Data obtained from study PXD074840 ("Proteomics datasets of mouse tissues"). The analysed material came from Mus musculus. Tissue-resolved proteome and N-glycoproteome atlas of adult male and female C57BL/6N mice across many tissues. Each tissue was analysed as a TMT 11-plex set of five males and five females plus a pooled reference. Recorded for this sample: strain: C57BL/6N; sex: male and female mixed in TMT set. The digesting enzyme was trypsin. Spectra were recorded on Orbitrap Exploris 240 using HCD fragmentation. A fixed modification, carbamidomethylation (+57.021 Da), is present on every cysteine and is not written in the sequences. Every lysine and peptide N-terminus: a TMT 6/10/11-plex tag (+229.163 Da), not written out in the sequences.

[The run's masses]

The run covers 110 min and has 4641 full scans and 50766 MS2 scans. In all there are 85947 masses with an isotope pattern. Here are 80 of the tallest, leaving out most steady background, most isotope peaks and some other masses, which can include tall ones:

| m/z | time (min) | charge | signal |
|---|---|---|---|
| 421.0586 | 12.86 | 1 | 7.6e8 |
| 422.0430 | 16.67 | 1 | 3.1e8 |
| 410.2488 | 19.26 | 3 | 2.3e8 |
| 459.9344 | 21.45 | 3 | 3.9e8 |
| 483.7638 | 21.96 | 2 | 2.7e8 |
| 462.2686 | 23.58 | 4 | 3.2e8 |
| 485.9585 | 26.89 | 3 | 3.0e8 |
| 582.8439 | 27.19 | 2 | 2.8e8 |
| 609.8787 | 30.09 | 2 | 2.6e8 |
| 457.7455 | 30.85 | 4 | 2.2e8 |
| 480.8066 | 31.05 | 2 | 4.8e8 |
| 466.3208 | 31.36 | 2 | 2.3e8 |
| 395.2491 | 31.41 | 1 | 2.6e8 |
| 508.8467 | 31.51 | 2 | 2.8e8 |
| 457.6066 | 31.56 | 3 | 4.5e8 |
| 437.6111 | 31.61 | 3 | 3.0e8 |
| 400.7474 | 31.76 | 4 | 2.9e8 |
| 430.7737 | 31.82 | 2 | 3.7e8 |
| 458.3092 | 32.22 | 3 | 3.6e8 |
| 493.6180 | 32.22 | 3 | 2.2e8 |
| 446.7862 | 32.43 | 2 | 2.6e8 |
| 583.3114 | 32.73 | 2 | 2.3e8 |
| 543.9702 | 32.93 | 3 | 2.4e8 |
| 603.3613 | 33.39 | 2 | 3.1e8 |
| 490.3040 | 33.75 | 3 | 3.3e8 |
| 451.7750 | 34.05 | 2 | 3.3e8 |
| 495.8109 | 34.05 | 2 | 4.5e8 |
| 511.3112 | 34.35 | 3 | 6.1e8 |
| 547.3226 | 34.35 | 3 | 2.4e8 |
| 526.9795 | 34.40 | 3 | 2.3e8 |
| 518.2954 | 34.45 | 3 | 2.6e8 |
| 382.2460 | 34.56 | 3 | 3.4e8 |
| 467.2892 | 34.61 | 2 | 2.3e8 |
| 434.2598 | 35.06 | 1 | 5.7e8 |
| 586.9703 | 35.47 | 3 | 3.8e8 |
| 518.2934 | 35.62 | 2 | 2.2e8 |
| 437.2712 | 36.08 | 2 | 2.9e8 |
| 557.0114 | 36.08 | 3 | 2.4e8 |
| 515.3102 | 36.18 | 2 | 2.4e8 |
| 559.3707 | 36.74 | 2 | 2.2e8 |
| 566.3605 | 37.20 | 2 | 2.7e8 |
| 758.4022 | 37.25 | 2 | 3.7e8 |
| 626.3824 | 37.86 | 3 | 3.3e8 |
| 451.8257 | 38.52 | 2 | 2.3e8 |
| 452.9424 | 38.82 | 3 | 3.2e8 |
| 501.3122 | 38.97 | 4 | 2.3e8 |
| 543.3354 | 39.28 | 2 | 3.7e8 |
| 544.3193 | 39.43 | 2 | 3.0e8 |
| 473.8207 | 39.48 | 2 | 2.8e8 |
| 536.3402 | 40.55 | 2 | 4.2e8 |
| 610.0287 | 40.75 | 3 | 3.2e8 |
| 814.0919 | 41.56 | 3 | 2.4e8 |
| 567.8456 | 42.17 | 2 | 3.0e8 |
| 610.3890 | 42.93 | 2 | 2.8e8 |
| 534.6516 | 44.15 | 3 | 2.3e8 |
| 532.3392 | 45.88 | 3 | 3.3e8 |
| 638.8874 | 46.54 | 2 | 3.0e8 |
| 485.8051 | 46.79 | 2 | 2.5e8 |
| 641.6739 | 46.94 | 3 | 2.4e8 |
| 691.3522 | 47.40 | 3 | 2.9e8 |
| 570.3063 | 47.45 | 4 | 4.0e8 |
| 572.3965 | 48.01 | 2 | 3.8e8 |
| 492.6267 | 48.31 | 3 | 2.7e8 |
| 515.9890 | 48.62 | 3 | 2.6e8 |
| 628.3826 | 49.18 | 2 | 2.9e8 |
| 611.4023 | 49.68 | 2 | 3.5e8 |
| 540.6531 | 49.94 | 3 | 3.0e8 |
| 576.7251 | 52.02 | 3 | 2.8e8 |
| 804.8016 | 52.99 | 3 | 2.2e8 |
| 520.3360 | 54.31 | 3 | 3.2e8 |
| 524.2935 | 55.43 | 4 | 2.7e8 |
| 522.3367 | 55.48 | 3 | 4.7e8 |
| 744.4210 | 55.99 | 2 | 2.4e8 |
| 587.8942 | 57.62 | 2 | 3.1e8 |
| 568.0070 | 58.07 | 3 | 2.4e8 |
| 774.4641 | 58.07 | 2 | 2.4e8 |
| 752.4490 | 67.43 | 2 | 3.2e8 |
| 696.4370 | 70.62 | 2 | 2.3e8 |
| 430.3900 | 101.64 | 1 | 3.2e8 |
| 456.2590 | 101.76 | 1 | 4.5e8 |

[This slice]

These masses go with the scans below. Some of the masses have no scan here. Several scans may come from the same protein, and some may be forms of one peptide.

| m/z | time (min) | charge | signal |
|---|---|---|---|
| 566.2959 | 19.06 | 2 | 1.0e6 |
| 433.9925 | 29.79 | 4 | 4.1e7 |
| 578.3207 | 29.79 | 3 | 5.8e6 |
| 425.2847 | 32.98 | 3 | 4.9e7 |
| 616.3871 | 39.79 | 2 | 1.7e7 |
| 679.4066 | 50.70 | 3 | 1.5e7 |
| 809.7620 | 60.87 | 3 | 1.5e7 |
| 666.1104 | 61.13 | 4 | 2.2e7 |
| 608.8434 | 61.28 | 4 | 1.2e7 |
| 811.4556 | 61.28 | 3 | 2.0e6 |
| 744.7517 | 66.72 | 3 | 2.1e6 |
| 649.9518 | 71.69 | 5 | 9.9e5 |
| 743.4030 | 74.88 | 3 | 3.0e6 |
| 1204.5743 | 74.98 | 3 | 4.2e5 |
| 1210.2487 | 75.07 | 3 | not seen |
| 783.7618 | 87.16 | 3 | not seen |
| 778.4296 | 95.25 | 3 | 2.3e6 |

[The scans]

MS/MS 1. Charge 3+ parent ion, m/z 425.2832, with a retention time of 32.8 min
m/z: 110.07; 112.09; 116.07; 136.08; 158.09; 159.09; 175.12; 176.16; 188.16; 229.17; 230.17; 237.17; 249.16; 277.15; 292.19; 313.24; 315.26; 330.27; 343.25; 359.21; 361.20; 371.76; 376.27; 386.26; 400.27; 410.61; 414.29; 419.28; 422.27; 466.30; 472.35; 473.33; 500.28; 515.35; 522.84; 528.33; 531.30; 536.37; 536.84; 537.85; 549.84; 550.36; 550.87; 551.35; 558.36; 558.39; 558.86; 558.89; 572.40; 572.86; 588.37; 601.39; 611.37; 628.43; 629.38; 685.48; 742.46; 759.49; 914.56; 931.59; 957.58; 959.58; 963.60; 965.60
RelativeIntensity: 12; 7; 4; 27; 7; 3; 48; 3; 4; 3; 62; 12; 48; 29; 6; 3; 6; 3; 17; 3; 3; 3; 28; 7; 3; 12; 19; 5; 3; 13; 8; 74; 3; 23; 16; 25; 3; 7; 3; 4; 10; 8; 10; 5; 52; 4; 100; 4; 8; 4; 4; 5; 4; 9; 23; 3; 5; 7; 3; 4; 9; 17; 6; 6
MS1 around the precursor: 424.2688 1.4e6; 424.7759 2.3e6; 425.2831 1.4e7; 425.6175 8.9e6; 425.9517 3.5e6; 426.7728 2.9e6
Possible peptides:
1. LANTLKR (very high, 99%)
Ions assigned: 112.09 [immonium R-NH3] | 158.09 [y1-NH3] | 175.12 [y1] | 230.17 [whole tag] | 315.26 [a1] | 343.25 [b1] | 414.29 [b2] | 419.28 [precursor-H2O^3] | 422.27 [y5-NH3^2] | 466.30 [y6^2] | 515.35 [y2-NH3] | 528.33 [b3] | 550.36 [b6^2] | 550.87 [b6^2 13C] | 572.40 [int TLK] | 601.39 [a4] | 611.37 [b4-H2O] | 628.43 [y3-NH3] | 629.38 [b4] | 742.46 [b5] | 914.56 [y6-NH3] | 931.59 [y6]

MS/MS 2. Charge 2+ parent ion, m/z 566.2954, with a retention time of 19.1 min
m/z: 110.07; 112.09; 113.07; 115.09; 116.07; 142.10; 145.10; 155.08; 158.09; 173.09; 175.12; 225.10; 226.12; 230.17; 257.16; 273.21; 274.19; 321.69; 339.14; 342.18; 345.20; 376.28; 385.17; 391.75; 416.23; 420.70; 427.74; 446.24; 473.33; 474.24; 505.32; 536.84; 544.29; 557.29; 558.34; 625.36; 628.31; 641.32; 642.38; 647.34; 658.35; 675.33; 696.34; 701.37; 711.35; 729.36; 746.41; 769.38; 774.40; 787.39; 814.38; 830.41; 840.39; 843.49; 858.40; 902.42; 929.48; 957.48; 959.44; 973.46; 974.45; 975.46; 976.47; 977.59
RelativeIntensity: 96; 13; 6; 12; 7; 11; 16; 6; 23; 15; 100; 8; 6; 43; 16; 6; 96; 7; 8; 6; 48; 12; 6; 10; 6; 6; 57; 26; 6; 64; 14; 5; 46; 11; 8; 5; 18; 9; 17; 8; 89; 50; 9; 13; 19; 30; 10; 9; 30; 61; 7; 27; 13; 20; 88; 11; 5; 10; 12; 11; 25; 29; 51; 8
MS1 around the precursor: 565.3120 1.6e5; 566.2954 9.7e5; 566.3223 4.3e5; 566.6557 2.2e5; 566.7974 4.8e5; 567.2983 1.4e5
Possible peptides:
1. DEPGTEVR (very high, 99%)
Ions assigned: 112.09 [immonium R-NH3] | 155.08 [int PG] | 158.09 [y1-NH3] | 175.12 [y1] | 230.17 [whole tag] | 257.16 [y2-NH3] | 274.19 [y2] | 345.20 [b1] | 385.17 [int EPGT] | 446.24 [a2] | 474.24 [b2] | 557.29 [precursor-H2O^2] | 628.31 [b4] | 641.32 [y6-NH3] | 658.35 [y6] | 701.37 [a5] | 711.35 [b5-H2O] | 729.36 [b5] | 769.38 [y7-H2O] | 787.39 [y7] | 830.41 [a6] | 840.39 [b6-H2O] | 858.40 [b6] | 929.48 [a7] | 957.48 [b7]

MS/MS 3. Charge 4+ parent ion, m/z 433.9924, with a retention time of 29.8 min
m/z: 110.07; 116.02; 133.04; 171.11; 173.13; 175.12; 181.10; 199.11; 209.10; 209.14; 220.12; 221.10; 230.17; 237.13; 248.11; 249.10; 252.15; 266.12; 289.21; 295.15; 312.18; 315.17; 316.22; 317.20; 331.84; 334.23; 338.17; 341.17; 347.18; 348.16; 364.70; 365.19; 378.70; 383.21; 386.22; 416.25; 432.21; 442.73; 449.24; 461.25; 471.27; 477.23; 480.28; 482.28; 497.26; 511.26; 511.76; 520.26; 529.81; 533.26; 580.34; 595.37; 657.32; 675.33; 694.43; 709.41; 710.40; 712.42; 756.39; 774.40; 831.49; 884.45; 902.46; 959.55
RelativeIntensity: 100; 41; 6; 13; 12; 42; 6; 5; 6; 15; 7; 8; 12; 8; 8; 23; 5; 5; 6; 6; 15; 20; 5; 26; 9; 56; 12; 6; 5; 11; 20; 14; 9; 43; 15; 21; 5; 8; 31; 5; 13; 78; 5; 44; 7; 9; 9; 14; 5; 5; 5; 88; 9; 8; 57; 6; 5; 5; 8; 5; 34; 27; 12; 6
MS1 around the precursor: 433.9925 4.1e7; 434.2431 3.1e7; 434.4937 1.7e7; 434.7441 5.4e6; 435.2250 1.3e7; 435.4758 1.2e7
Possible peptides:
1. SCPTVQHVLVAHR (very high, 99%)
Ions assigned: 110.07 [immonium H] | 133.04 [immonium C(cam)] | 171.11 [int VA] | 175.12 [y1] | 181.10 [int PT-H2O] | 199.11 [int PT] | 209.10 [int AH] | 209.14 [int HV-CO] | 230.17 [whole tag] | 237.13 [int HV] | 266.12 [int QH] | 289.21 [a1] | 295.15 [y2-NH3] | 312.18 [y2] | 317.20 [b1] | 365.19 [int VQH] | 383.21 [y3] | 416.25 [y7^2] | 449.24 [a2] | 477.23 [b2] | 480.28 [y8^2] | 482.28 [y4] | 511.26 [b7-H2O^2] | 511.76 [b7-H2O^2 13C] | 520.26 [b7^2] | 529.81 [y9^2] | 580.34 [y10^2] | 595.37 [y5] | 657.32 [b4-H2O] | 675.33 [b4] | 694.43 [y6] | 756.39 [b5-H2O] | 774.40 [b5] | 831.49 [y7] | 884.45 [b6-H2O] | 902.46 [b6] | 959.55 [y8]

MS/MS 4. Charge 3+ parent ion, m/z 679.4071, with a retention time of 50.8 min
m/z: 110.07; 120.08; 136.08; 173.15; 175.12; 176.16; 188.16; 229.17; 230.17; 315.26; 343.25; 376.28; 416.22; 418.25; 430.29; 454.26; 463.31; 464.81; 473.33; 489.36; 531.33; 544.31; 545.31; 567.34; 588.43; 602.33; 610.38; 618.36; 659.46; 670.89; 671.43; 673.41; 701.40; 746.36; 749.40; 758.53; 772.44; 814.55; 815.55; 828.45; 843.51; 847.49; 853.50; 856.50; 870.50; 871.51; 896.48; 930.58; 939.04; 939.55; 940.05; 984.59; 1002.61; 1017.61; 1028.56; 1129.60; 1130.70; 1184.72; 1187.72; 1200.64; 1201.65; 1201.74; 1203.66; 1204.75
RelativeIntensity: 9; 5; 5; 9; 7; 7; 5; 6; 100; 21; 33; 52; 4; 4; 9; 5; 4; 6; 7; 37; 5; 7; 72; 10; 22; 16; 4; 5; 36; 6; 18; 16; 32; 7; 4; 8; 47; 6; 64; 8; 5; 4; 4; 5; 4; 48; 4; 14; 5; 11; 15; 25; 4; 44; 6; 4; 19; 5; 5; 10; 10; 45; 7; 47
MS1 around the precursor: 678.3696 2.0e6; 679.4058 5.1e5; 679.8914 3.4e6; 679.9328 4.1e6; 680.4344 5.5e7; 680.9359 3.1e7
Possible peptides:
1. LKINQFYGAPTAVR (low, 45%)
Ions assigned: 120.08 [immonium F] | 136.08 [immonium Y] | 175.12 [y1] | 230.17 [whole tag] | 315.26 [a1] | 343.25 [b1] | 673.41 [precursor-H2O^3] | 847.49 [y13^2]

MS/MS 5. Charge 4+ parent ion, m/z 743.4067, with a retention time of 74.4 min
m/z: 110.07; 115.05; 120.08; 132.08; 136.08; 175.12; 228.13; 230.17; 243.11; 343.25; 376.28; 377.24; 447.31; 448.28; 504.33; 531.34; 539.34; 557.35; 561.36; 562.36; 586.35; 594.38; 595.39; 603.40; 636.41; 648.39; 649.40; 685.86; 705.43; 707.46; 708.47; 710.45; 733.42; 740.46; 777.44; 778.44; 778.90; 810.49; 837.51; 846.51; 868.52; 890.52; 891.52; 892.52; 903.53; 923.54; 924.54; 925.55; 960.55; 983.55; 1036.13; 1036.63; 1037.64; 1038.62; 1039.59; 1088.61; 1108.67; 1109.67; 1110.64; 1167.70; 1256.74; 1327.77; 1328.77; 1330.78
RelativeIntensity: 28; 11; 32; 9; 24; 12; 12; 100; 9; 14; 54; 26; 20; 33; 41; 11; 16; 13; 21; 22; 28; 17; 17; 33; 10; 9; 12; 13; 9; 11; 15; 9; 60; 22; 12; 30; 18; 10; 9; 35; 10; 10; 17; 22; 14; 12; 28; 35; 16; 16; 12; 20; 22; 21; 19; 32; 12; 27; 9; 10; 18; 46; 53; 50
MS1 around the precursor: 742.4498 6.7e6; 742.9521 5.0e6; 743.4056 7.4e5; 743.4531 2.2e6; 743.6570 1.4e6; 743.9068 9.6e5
Possible peptides:
1. IGWFLGGQLNVSVNCLDQHVQK (very high, 99%)
Ions assigned: 110.07 [immonium H] | 120.08 [immonium F] | 228.13 [int LGG] | 230.17 [whole tag] | 243.11 [int GGQ] | 343.25 [b1] | 376.28 [y1] | 504.33 [y2] | 586.35 [b3] | 603.40 [y3] | 685.86 [y9^2] | 705.43 [a4] | 733.42 [b4] | 740.46 [y4] | 778.90 [y11^2] | 846.51 [b5] | 868.52 [y5] | 903.53 [b6] | 960.55 [b7] | 983.55 [y6] | 1088.61 [b8]
Likely co-fragmented peptide: FAISELFAK, charge 2, m/z 742.45; its peaks: 447.31 [y2] | 448.28 [b2] | 561.36 [b3] | 594.38 [y3] | 648.39 [b4] | 707.46 [y4] | 777.44 [b5] | 923.54 [y6] | 1036.63 [y7]

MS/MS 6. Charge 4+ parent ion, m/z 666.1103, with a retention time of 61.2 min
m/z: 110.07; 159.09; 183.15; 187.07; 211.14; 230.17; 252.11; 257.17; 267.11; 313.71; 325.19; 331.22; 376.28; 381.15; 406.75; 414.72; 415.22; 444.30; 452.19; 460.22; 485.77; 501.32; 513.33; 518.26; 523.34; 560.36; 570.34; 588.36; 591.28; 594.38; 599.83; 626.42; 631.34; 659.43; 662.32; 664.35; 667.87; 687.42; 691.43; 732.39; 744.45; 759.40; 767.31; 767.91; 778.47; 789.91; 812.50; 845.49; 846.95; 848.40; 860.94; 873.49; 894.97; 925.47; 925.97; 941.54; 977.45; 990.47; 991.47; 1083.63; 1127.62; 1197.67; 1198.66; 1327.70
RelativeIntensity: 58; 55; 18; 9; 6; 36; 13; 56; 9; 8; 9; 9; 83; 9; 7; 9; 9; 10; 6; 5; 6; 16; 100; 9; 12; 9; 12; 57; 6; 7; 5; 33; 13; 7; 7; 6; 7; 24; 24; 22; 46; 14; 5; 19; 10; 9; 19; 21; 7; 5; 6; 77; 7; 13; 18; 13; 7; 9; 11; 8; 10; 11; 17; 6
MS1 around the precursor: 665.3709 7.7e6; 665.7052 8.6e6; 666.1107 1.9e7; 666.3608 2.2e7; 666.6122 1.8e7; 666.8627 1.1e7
Possible peptides:
1. TLGSVGEPINHEAWEWLHK (very high, 99%)
Ions assigned: 110.07 [immonium H] | 159.09 [immonium W] | 183.15 [int PI-CO] | 187.07 [int GE] | 211.14 [int PI] | 230.17 [whole tag] | 252.11 [int NH] | 257.17 [y2^2] | 267.11 [int HE] | 313.71 [y3^2] | 325.19 [int PIN] | 331.22 [b1] | 376.28 [y1] | 381.15 [int NHE] | 406.75 [y4^2] | 444.30 [b2] | 452.19 [int NHEA] | 501.32 [b3] | 513.33 [y2] | 560.36 [a4] | 570.34 [b4-H2O] | 588.36 [b4] | 591.28 [int PINHE] | 599.83 [y7^2] | 626.42 [y3] | 659.43 [a5] | 662.32 [int PINHEA] | 664.35 [y8^2] | 667.87 [b11^2] | 687.42 [b5] | 732.39 [b12^2] | 744.45 [b6] | 759.40 [b13-NH3^2] | 767.91 [b13^2] | 789.91 [y10^2] | 812.50 [y4] | 845.49 [a7] | 860.94 [b14^2] | 873.49 [b7] | 894.97 [y12^2] | 925.47 [b15^2] | 925.97 [b15^2 13C] | 941.54 [y5] | 1083.63 [b9] | 1127.62 [y6] | 1197.67 [b10] | 1198.66 [y7] | 1327.70 [y8]
Likely co-fragmented peptide: GCALQCAILSPAFK, charge 3, m/z 665.37; its peaks: 518.26 [b3] | 523.34 [y2] | 594.38 [y3] | 631.34 [b4] | 691.43 [y4] | 778.47 [y5] | 990.47 [b7]

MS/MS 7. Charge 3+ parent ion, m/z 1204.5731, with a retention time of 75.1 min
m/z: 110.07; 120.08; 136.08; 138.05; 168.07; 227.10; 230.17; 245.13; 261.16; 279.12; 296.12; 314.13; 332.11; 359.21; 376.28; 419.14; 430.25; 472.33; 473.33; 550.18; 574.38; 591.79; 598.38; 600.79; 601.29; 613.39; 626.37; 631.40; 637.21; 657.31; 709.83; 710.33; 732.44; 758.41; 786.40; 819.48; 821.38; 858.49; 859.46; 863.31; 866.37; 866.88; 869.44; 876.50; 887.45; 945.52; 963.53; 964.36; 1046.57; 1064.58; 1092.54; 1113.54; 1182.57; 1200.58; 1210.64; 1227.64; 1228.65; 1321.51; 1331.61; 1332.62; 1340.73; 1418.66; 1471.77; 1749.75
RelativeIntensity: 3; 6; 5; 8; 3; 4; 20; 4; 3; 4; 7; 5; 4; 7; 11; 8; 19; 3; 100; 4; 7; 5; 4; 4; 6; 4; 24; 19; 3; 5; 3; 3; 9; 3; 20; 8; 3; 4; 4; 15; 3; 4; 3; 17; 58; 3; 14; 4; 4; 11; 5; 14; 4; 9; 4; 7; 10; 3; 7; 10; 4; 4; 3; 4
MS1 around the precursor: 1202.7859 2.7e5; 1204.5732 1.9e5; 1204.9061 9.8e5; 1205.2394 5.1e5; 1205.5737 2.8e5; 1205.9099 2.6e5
Possible peptides:
1. EAPVCTPESMSSEDMLFMLYTSGSTGTPK (very high, 99%)
Ions assigned: 120.08 [immonium F] | 136.08 [immonium Y] | 227.10 [int PE] | 230.17 [whole tag] | 245.13 [int ML] | 261.16 [int LF] | 279.12 [int FM] | 296.12 [int PES-H2O] | 314.13 [int PES] | 332.11 [int SED] | 359.21 [b1] | 376.28 [y1] | 419.14 [int SSED] | 430.25 [b2] | 473.33 [y2] | 574.38 [y3] | 598.38 [a4] | 613.39 [y4-H2O] | 626.37 [b4] | 631.40 [y4] | 732.44 [y5] | 758.41 [a5] | 786.40 [b5] | 819.48 [y6] | 858.49 [y7-H2O] | 859.46 [a6] | 869.44 [b6-H2O] | 876.50 [y7] | 887.45 [b6] | 945.52 [y8-H2O] | 963.53 [y8] | 1046.57 [y9-H2O] | 1064.58 [y9] | 1113.54 [b8] | 1182.57 [b9-H2O] | 1200.58 [b9] | 1227.64 [y10] | 1228.65 [y10 13C] | 1331.61 [b10] | 1332.62 [b10 13C] | 1340.73 [y11] | 1418.66 [b11] | 1471.77 [y12] | 1749.75 [b14]

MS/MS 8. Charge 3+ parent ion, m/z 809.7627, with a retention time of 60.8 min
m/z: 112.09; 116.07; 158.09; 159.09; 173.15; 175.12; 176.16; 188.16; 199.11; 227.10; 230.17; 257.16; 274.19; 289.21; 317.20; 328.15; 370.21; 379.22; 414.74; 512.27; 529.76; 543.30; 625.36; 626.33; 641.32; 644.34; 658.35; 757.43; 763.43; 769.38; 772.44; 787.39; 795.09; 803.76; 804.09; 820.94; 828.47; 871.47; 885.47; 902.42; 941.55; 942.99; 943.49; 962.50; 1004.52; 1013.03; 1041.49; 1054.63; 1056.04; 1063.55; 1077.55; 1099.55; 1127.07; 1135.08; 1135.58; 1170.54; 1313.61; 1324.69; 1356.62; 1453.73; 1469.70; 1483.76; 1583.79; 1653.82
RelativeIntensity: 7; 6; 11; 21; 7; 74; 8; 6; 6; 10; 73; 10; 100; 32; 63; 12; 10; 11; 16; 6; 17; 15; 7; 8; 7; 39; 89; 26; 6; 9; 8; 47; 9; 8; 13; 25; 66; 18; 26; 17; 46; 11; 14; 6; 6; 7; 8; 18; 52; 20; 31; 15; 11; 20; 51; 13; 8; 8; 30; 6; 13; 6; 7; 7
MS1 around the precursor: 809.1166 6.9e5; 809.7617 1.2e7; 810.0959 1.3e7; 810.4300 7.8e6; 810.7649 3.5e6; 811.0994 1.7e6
Relative to scan 2, the neutral mass is about 1295.69 Da heavier. Recurring here: that scan's y1, y2, y6 and y7.
Possible peptides:
1. SPETIALIWERDEPGTEVR (very high, 99%)
Ions assigned: 112.09 [immonium R-NH3] | 158.09 [y1-NH3] | 159.09 [immonium W] | 175.12 [y1] | 199.11 [int PE-CO] | 227.10 [int PE] | 230.17 [whole tag] | 257.16 [y2-NH3] | 274.19 [y2] | 289.21 [a1] | 317.20 [b1] | 328.15 [int PET] | 512.27 [int PETIA] | 529.76 [y9^2] | 543.30 [b3] | 625.36 [int PETIAL] | 626.33 [b4-H2O] | 641.32 [y6-NH3] | 644.34 [b4] | 658.35 [y6] | 757.43 [b5] | 763.43 [b11^2] | 769.38 [y7-H2O] | 787.39 [y7] | 803.76 [precursor-H2O^3] | 804.09 [precursor-NH3^3] | 820.94 [b12^2] | 828.47 [b6] | 885.47 [b13^2] | 902.42 [y8] | 941.55 [b7] | 942.99 [y16^2] | 943.49 [y16^2 13C] | 962.50 [b15^2] | 1013.03 [b16^2] | 1041.49 [y9-NH3] | 1054.63 [b8] | 1056.04 [y18^2] | 1077.55 [b17^2] | 1170.54 [y10-NH3] | 1356.62 [y11-NH3] | 1469.70 [y12-NH3] | 1653.82 [y14-NH3]

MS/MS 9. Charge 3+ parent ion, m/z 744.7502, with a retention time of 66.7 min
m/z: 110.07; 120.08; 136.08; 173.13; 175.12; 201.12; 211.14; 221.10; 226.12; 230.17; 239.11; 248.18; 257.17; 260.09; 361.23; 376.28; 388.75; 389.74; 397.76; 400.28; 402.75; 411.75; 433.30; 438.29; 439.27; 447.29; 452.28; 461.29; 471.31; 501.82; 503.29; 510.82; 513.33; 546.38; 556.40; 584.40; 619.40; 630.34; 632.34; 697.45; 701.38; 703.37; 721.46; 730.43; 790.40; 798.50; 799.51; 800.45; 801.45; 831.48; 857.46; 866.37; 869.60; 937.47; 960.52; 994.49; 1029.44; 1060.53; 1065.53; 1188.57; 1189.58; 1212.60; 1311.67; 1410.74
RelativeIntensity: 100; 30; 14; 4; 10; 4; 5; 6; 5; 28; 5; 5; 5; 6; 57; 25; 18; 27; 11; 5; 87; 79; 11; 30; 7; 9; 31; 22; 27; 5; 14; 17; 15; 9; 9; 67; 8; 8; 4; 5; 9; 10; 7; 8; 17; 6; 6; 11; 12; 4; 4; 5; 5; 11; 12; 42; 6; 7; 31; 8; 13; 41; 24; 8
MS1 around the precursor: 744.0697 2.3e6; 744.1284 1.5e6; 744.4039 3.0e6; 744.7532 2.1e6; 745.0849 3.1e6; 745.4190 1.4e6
Possible peptides:
1. IGAIHTVVFAGFSAESLAGR (very high, 99%)
Ions assigned: 110.07 [immonium H] | 120.08 [immonium F] | 173.13 [int TV-CO] | 175.12 [y1] | 201.12 [int TV] | 221.10 [int HT-H2O] | 230.17 [whole tag] | 239.11 [int HT] | 361.23 [b5^2] | 400.28 [b2] | 402.75 [b6-H2O^2] | 411.75 [b6^2] | 452.28 [b7-H2O^2] | 461.29 [b7^2] | 471.31 [b3] | 501.82 [b8-H2O^2] | 503.29 [y5] | 510.82 [b8^2] | 556.40 [a4] | 584.40 [b4] | 632.34 [y6] | 703.37 [y7] | 721.46 [b5] | 790.40 [y8] | 937.47 [y9] | 994.49 [y10] | 1065.53 [y11] | 1212.60 [y12] | 1311.67 [y13] | 1410.74 [y14]

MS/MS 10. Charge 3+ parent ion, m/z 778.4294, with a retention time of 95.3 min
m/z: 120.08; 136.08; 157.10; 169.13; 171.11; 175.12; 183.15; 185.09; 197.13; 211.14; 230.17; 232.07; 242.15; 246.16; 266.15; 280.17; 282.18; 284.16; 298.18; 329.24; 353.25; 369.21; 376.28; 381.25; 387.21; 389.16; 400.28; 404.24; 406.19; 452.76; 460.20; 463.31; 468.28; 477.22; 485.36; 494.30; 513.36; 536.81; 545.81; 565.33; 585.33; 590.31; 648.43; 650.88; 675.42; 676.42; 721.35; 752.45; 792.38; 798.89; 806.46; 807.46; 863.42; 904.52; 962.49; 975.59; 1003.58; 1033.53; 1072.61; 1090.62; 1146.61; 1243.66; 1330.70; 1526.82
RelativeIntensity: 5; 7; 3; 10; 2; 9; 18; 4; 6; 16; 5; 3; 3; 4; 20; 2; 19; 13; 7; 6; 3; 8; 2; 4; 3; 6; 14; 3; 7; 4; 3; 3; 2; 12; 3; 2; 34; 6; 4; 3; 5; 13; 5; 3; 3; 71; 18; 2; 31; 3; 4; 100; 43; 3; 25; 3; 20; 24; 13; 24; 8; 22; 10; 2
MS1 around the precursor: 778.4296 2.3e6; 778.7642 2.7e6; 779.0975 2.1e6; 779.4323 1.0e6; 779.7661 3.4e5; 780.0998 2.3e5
Possible peptides:
1. VAIYMPVSPLAVAAMLACAR (very high, 99%)
Ions assigned: 136.08 [immonium Y] | 157.10 [int SP-CO] | 169.13 [int PV-CO] | 171.11 [int AV] | 175.12 [y1] | 183.15 [int PL-CO] | 185.09 [int SP] | 197.13 [int PV] | 211.14 [int PL] | 230.17 [whole tag] | 232.07 [int AC] | 242.15 [int AVA] | 246.16 [y2] | 266.15 [int PVS-H2O] | 280.17 [int SPL-H2O] | 282.18 [int PLA] | 284.16 [int PVS] | 298.18 [int SPL] | 329.24 [b1] | 369.21 [int SPLA] | 381.25 [int PLAV] | 387.21 [int AAML] | 389.16 [y3-NH3] | 400.28 [b2] | 406.19 [y3] | 460.20 [y4-NH3] | 477.22 [y4] | 485.36 [a3] | 494.30 [int PVSPL] | 513.36 [b3] | 565.33 [int PVSPLA] | 590.31 [y5] | 648.43 [a4] | 676.42 [b4] | 721.35 [y6] | 792.38 [y7] | 807.46 [b5] | 863.42 [y8] | 904.52 [b6] | 962.49 [y9] | 975.59 [a7] | 1003.58 [b7] | 1033.53 [y10] | 1072.61 [b8-H2O] | 1090.62 [b8] | 1146.61 [y11] | 1243.66 [y12] | 1330.70 [y13] | 1526.82 [y15]

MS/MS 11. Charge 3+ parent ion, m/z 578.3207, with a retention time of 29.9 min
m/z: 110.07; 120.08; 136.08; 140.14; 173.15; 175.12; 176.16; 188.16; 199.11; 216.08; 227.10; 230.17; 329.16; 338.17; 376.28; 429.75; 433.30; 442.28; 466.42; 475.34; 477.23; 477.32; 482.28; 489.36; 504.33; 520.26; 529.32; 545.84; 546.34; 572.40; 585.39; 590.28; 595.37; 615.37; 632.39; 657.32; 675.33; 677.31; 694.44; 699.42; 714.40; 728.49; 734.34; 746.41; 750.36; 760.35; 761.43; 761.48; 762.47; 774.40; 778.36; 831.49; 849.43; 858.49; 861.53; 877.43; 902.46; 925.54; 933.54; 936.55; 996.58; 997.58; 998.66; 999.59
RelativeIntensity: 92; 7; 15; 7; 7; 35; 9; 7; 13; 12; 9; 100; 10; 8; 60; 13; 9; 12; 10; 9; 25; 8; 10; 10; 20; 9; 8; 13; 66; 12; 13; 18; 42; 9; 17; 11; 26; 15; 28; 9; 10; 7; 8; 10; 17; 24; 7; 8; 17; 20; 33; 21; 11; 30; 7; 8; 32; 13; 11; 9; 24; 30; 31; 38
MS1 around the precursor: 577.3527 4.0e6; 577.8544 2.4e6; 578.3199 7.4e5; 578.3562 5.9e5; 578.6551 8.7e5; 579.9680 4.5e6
Same neutral mass as scan 3, in a different charge state and at about the same time. Shared peaks include scan 3's b5, b6, b7^2, y1, y4, y5, y6 and y7.
Possible peptides:
1. SCPTVQHVLVAHR (very high, 99%)
Ions assigned: 110.07 [immonium H] | 175.12 [y1] | 230.17 [whole tag] | 477.23 [b2] | 482.28 [y4] | 520.26 [b7^2] | 595.37 [y5] | 657.32 [b4-H2O] | 675.33 [b4] | 694.44 [y6] | 746.41 [a5] | 774.40 [b5] | 831.49 [y7] | 902.46 [b6]
Likely co-fragmented peptide: GMGDSTVPEQQK, charge 3, m/z 578.97; its peaks: 376.28 [y1] | 504.33 [y2] | 590.28 [b4] | 632.39 [y3] | 677.31 [b5] | 761.43 [y4] | 778.36 [b6] | 858.49 [y5] | 877.43 [b7]

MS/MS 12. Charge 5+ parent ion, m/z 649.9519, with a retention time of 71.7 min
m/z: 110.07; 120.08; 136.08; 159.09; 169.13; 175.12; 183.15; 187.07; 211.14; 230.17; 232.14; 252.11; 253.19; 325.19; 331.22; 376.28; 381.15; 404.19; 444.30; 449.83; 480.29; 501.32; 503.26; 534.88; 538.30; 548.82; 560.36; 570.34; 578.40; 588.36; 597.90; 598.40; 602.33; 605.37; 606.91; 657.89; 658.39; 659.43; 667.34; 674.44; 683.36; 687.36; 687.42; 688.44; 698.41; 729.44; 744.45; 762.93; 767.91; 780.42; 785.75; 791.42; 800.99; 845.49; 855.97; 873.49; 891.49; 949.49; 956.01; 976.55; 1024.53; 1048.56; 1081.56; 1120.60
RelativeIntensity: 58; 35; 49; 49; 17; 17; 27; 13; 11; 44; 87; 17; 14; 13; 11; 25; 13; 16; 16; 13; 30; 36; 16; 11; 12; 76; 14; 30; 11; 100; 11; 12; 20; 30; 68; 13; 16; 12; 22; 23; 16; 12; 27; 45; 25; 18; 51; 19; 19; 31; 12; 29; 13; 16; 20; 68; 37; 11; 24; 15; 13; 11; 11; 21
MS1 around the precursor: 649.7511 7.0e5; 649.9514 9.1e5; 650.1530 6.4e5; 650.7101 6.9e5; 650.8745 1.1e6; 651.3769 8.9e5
Possible peptides:
1. TLGSVGEPINHEAWEWLHKVVGDGR picked at isotope +1 (very high, 99%)
Ions assigned: 110.07 [immonium H] | 159.09 [immonium W] | 175.12 [y1] | 183.15 [int PI-CO] | 187.07 [int GE] | 211.14 [int PI] | 230.17 [whole tag] | 232.14 [y2] | 252.11 [int NH] | 325.19 [int PIN] | 331.22 [b1] | 381.15 [int NHE] | 404.19 [y4] | 444.30 [b2] | 480.29 [y7^2] | 501.32 [b3] | 503.26 [y5] | 548.82 [y8^2] | 560.36 [a4] | 570.34 [b4-H2O] | 588.36 [b4] | 602.33 [y6] | 605.37 [y9^2] | 659.43 [a5] | 683.36 [y15^3] | 687.42 [b5] | 698.41 [y10^2] | 744.45 [b6] | 762.93 [y11^2] | 767.91 [b13^2] | 791.42 [y18^3] | 845.49 [a7] | 855.97 [y12^2] | 873.49 [b7] | 891.49 [y13^2] | 956.01 [y14^2] | 1024.53 [y15^2] | 1081.56 [y16^2]

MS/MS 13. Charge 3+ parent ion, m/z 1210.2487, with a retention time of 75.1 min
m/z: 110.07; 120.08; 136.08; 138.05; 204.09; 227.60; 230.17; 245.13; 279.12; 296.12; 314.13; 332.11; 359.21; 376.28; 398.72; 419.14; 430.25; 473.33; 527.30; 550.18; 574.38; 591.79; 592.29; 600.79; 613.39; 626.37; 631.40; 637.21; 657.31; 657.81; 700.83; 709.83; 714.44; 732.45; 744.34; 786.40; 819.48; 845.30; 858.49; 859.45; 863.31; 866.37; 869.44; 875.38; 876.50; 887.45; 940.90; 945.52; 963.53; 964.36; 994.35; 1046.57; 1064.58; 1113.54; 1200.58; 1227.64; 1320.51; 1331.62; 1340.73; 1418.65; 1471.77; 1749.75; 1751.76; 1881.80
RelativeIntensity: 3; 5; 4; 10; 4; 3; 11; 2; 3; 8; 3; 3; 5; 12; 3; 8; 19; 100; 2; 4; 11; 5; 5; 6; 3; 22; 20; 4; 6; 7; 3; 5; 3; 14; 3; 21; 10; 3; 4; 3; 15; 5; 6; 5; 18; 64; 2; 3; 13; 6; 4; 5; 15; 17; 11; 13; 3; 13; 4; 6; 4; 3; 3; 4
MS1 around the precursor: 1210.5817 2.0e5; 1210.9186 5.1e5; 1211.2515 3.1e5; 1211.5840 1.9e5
Possible peptides:
1. EAPVCTPESMSSEDM(ox)LFMLYTSGSTGTPK picked at isotope +1 (low, 60%)
2. EAPVCTPESMSSEDMLFM(ox)LYTSGSTGTPK picked at isotope +1 (very low, 30%)
Ions assigned for the first candidate: 120.08 [immonium F] | 136.08 [immonium Y] | 230.17 [whole tag] | 245.13 [int ML] | 279.12 [int FM] | 296.12 [int PES-H2O] | 314.13 [int PES] | 332.11 [int SED] | 359.21 [b1] | 376.28 [y1] | 419.14 [int SSED] | 430.25 [b2] | 473.33 [y2] | 527.30 [b3] | 574.38 [y3] | 613.39 [y4-H2O] | 626.37 [b4] | 631.40 [y4] | 714.44 [y5-H2O] | 732.45 [y5] | 786.40 [b5] | 819.48 [y6] | 858.49 [y7-H2O] | 859.45 [a6] | 869.44 [b6-H2O] | 876.50 [y7] | 887.45 [b6] | 945.52 [y8-H2O] | 963.53 [y8] | 1046.57 [y9-H2O] | 1064.58 [y9] | 1113.54 [b8] | 1200.58 [b9] | 1227.64 [y10] | 1331.62 [b10] | 1340.73 [y11] | 1418.65 [b11] | 1471.77 [y12] | 1749.75 [b14]

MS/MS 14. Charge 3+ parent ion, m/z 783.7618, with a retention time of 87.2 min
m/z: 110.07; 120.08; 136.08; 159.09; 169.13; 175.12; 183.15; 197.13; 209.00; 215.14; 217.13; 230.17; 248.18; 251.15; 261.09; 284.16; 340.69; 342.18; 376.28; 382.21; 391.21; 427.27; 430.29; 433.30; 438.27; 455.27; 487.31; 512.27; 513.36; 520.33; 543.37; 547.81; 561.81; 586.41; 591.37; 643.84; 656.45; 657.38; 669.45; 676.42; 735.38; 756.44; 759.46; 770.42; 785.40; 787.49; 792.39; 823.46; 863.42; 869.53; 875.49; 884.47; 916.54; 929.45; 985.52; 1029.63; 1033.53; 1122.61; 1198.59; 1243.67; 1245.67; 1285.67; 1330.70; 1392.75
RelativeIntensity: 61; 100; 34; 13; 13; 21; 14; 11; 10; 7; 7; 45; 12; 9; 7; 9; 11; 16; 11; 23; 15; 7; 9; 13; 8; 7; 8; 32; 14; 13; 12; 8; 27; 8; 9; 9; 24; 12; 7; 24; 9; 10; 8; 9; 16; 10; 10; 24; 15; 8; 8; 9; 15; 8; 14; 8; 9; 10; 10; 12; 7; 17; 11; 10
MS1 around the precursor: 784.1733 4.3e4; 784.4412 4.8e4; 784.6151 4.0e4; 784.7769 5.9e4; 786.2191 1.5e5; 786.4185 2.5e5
Relative to scan 10, the neutral mass is about 16.00 Da heavier. The peaks in common include scan 10's b3, b4, y1, y7, y8, y10, y12 and y13. Shifted by that mass: that scan's b5 to 823.46.
Possible peptides:
1. VAIYM(ox)PVSPLAVAAMLACAR (high, 90%)
Ions assigned: 136.08 [immonium Y] | 175.12 [y1] | 230.17 [whole tag] | 513.36 [b3] | 676.42 [b4] | 759.46 [b5-CH4SO] | 792.39 [y7] | 823.46 [b5] | 863.42 [y8] | 1033.53 [y10] | 1243.67 [y12] | 1330.70 [y13]
Likely co-fragmented peptide: AHQNTLEVYPPFLFFLTVGGVYHPR, charge 4, m/z 783.67; its peaks: 438.27 [b2] | 785.40 [y7] | 884.47 [y8] | 985.52 [y9] | 1122.61 [b8] | 1245.67 [y11] | 1285.67 [b9] | 1392.75 [y12]

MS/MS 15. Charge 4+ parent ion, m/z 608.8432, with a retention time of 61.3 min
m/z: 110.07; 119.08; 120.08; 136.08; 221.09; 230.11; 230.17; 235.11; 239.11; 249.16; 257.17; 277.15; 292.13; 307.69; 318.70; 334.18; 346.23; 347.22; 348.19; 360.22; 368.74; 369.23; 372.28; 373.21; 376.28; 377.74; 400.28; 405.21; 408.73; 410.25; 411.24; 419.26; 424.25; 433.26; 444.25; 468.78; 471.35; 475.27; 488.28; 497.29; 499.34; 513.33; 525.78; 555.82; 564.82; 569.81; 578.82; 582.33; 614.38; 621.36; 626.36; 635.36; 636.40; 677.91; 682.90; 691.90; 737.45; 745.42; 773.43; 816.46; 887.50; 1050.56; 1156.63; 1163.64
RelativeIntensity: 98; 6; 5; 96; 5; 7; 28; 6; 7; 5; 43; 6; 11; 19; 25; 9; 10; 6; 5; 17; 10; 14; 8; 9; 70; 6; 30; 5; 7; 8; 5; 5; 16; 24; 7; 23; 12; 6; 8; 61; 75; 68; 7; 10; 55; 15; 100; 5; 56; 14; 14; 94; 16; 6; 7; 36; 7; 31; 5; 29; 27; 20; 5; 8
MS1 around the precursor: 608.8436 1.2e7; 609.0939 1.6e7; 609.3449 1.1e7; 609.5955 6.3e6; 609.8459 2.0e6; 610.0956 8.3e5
Possible peptides:
1. GLVHTQAGYLLYAAMTHK (very high, 99%)
Ions assigned: 110.07 [immonium H] | 136.08 [immonium Y] | 221.09 [int GY] | 230.11 [int TQ] | 230.17 [whole tag] | 235.11 [int YA] | 239.11 [int HT] | 249.16 [int YL-CO] | 257.17 [y2^2] | 277.15 [int YL] | 292.13 [int AGY] | 307.69 [y3^2] | 318.70 [b4^2] | 334.18 [int GYL] | 348.19 [int LYA] | 360.22 [b5-H2O^2] | 369.23 [b5^2] | 372.28 [a2] | 373.21 [y4^2] | 376.28 [y1] | 400.28 [b2] | 405.21 [int AGYL] | 408.73 [y5^2] | 424.25 [b6-H2O^2] | 433.26 [b6^2] | 444.25 [y6^2] | 468.78 [b7^2] | 471.35 [a3] | 488.28 [b8-H2O^2] | 497.29 [b8^2] | 499.34 [b3] | 513.33 [y2] | 525.78 [y7^2] | 569.81 [b9-H2O^2] | 578.82 [b9^2] | 582.33 [y8^2] | 614.38 [y3] | 626.36 [b10-H2O^2] | 635.36 [b10^2] | 636.40 [b4] | 682.90 [b11-H2O^2] | 691.90 [b11^2] | 737.45 [b5] | 745.42 [y4] | 773.43 [b12^2] | 816.46 [y5] | 887.50 [y6] | 1050.56 [y7] | 1156.63 [b9] | 1163.64 [y8]

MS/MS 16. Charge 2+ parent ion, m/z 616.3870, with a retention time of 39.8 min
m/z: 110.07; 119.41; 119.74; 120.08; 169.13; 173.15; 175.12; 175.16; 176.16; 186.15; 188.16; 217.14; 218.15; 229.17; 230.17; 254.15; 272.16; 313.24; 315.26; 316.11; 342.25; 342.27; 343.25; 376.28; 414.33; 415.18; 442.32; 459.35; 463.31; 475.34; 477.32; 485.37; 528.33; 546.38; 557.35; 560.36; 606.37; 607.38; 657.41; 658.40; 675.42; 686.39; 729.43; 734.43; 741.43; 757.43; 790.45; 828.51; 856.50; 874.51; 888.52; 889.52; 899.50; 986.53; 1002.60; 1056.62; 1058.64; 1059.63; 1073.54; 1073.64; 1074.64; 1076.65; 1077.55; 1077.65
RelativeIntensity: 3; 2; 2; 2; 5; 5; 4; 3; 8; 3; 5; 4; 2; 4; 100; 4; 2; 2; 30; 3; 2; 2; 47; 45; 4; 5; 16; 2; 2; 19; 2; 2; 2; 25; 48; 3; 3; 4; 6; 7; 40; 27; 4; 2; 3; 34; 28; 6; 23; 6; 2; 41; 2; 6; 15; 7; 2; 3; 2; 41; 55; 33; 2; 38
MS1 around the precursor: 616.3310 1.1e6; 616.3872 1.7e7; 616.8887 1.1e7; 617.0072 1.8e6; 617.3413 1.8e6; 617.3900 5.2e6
Possible peptides:
1. IVDEAVK (very high, 99%)
Ions assigned: 230.17 [whole tag] | 315.26 [a1] | 316.11 [int DEA] | 343.25 [b1] | 376.28 [y1] | 414.33 [a2] | 415.18 [int VDEA] | 442.32 [b2] | 475.34 [y2] | 546.38 [y3] | 557.35 [b3] | 607.38 [precursor-H2O^2] | 657.41 [y4-H2O] | 658.40 [y4-NH3] | 675.42 [y4] | 686.39 [b4] | 729.43 [a5] | 757.43 [b5] | 790.45 [y5] | 828.51 [a6] | 856.50 [b6] | 889.52 [y6]

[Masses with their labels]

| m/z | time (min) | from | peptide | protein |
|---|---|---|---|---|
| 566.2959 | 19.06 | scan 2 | DEPGTEVR | Acss1 |
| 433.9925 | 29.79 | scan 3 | SCPTVQHVLVAHR | Acss1 |
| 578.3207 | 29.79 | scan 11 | SCPTVQHVLVAHR | Acss1 |
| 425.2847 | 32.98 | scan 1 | LANTLKR | Acss1 |
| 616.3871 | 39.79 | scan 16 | IVDEAVK | Acss1 |
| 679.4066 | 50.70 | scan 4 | LKINQFYGAPTAVR (only a guess) | Acss1, if the peptide is right |
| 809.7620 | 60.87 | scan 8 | SPETIALIWERDEPGTEVR | Acss1 |
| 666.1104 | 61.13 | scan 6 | TLGSVGEPINHEAWEWLHK | Acss1 |
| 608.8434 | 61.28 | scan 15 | GLVHTQAGYLLYAAMTHK | Acss1 |
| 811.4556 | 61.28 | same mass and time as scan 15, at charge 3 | GLVHTQAGYLLYAAMTHK | Acss1 |
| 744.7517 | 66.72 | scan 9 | IGAIHTVVFAGFSAESLAGR | Acss1 |
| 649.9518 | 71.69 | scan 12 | TLGSVGEPINHEAWEWLHKVVGDGR picked at isotope +1 | Acss1 |
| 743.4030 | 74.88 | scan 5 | IGWFLGGQLNVSVNCLDQHVQK | Acss1 |
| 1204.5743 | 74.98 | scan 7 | EAPVCTPESMSSEDMLFMLYTSGSTGTPK | Acss1 |
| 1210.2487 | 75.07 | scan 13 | EAPVCTPESMSSEDM(ox)LFMLYTSGSTGTPK picked at isotope +1 (site uncertain) | Acss1 |
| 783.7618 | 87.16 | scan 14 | VAIYM(ox)PVSPLAVAAMLACAR | Acss1 |
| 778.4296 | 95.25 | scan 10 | VAIYMPVSPLAVAAMLACAR | Acss1 |

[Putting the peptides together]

- Scans 1, 2, 3, 5, 6, 7, 8, 9, 10, 11, 12, 13, 14, 15 and 16: 12 peptides of Acetyl-coenzyme A synthetase 2-like, mitochondrial (Acss1, Q99NB1). These scans cover residues 93-133, 146-152, 161-200, 227-246, 267-313 and 405-429 of its 682 residues. Scan 4 may belong here too.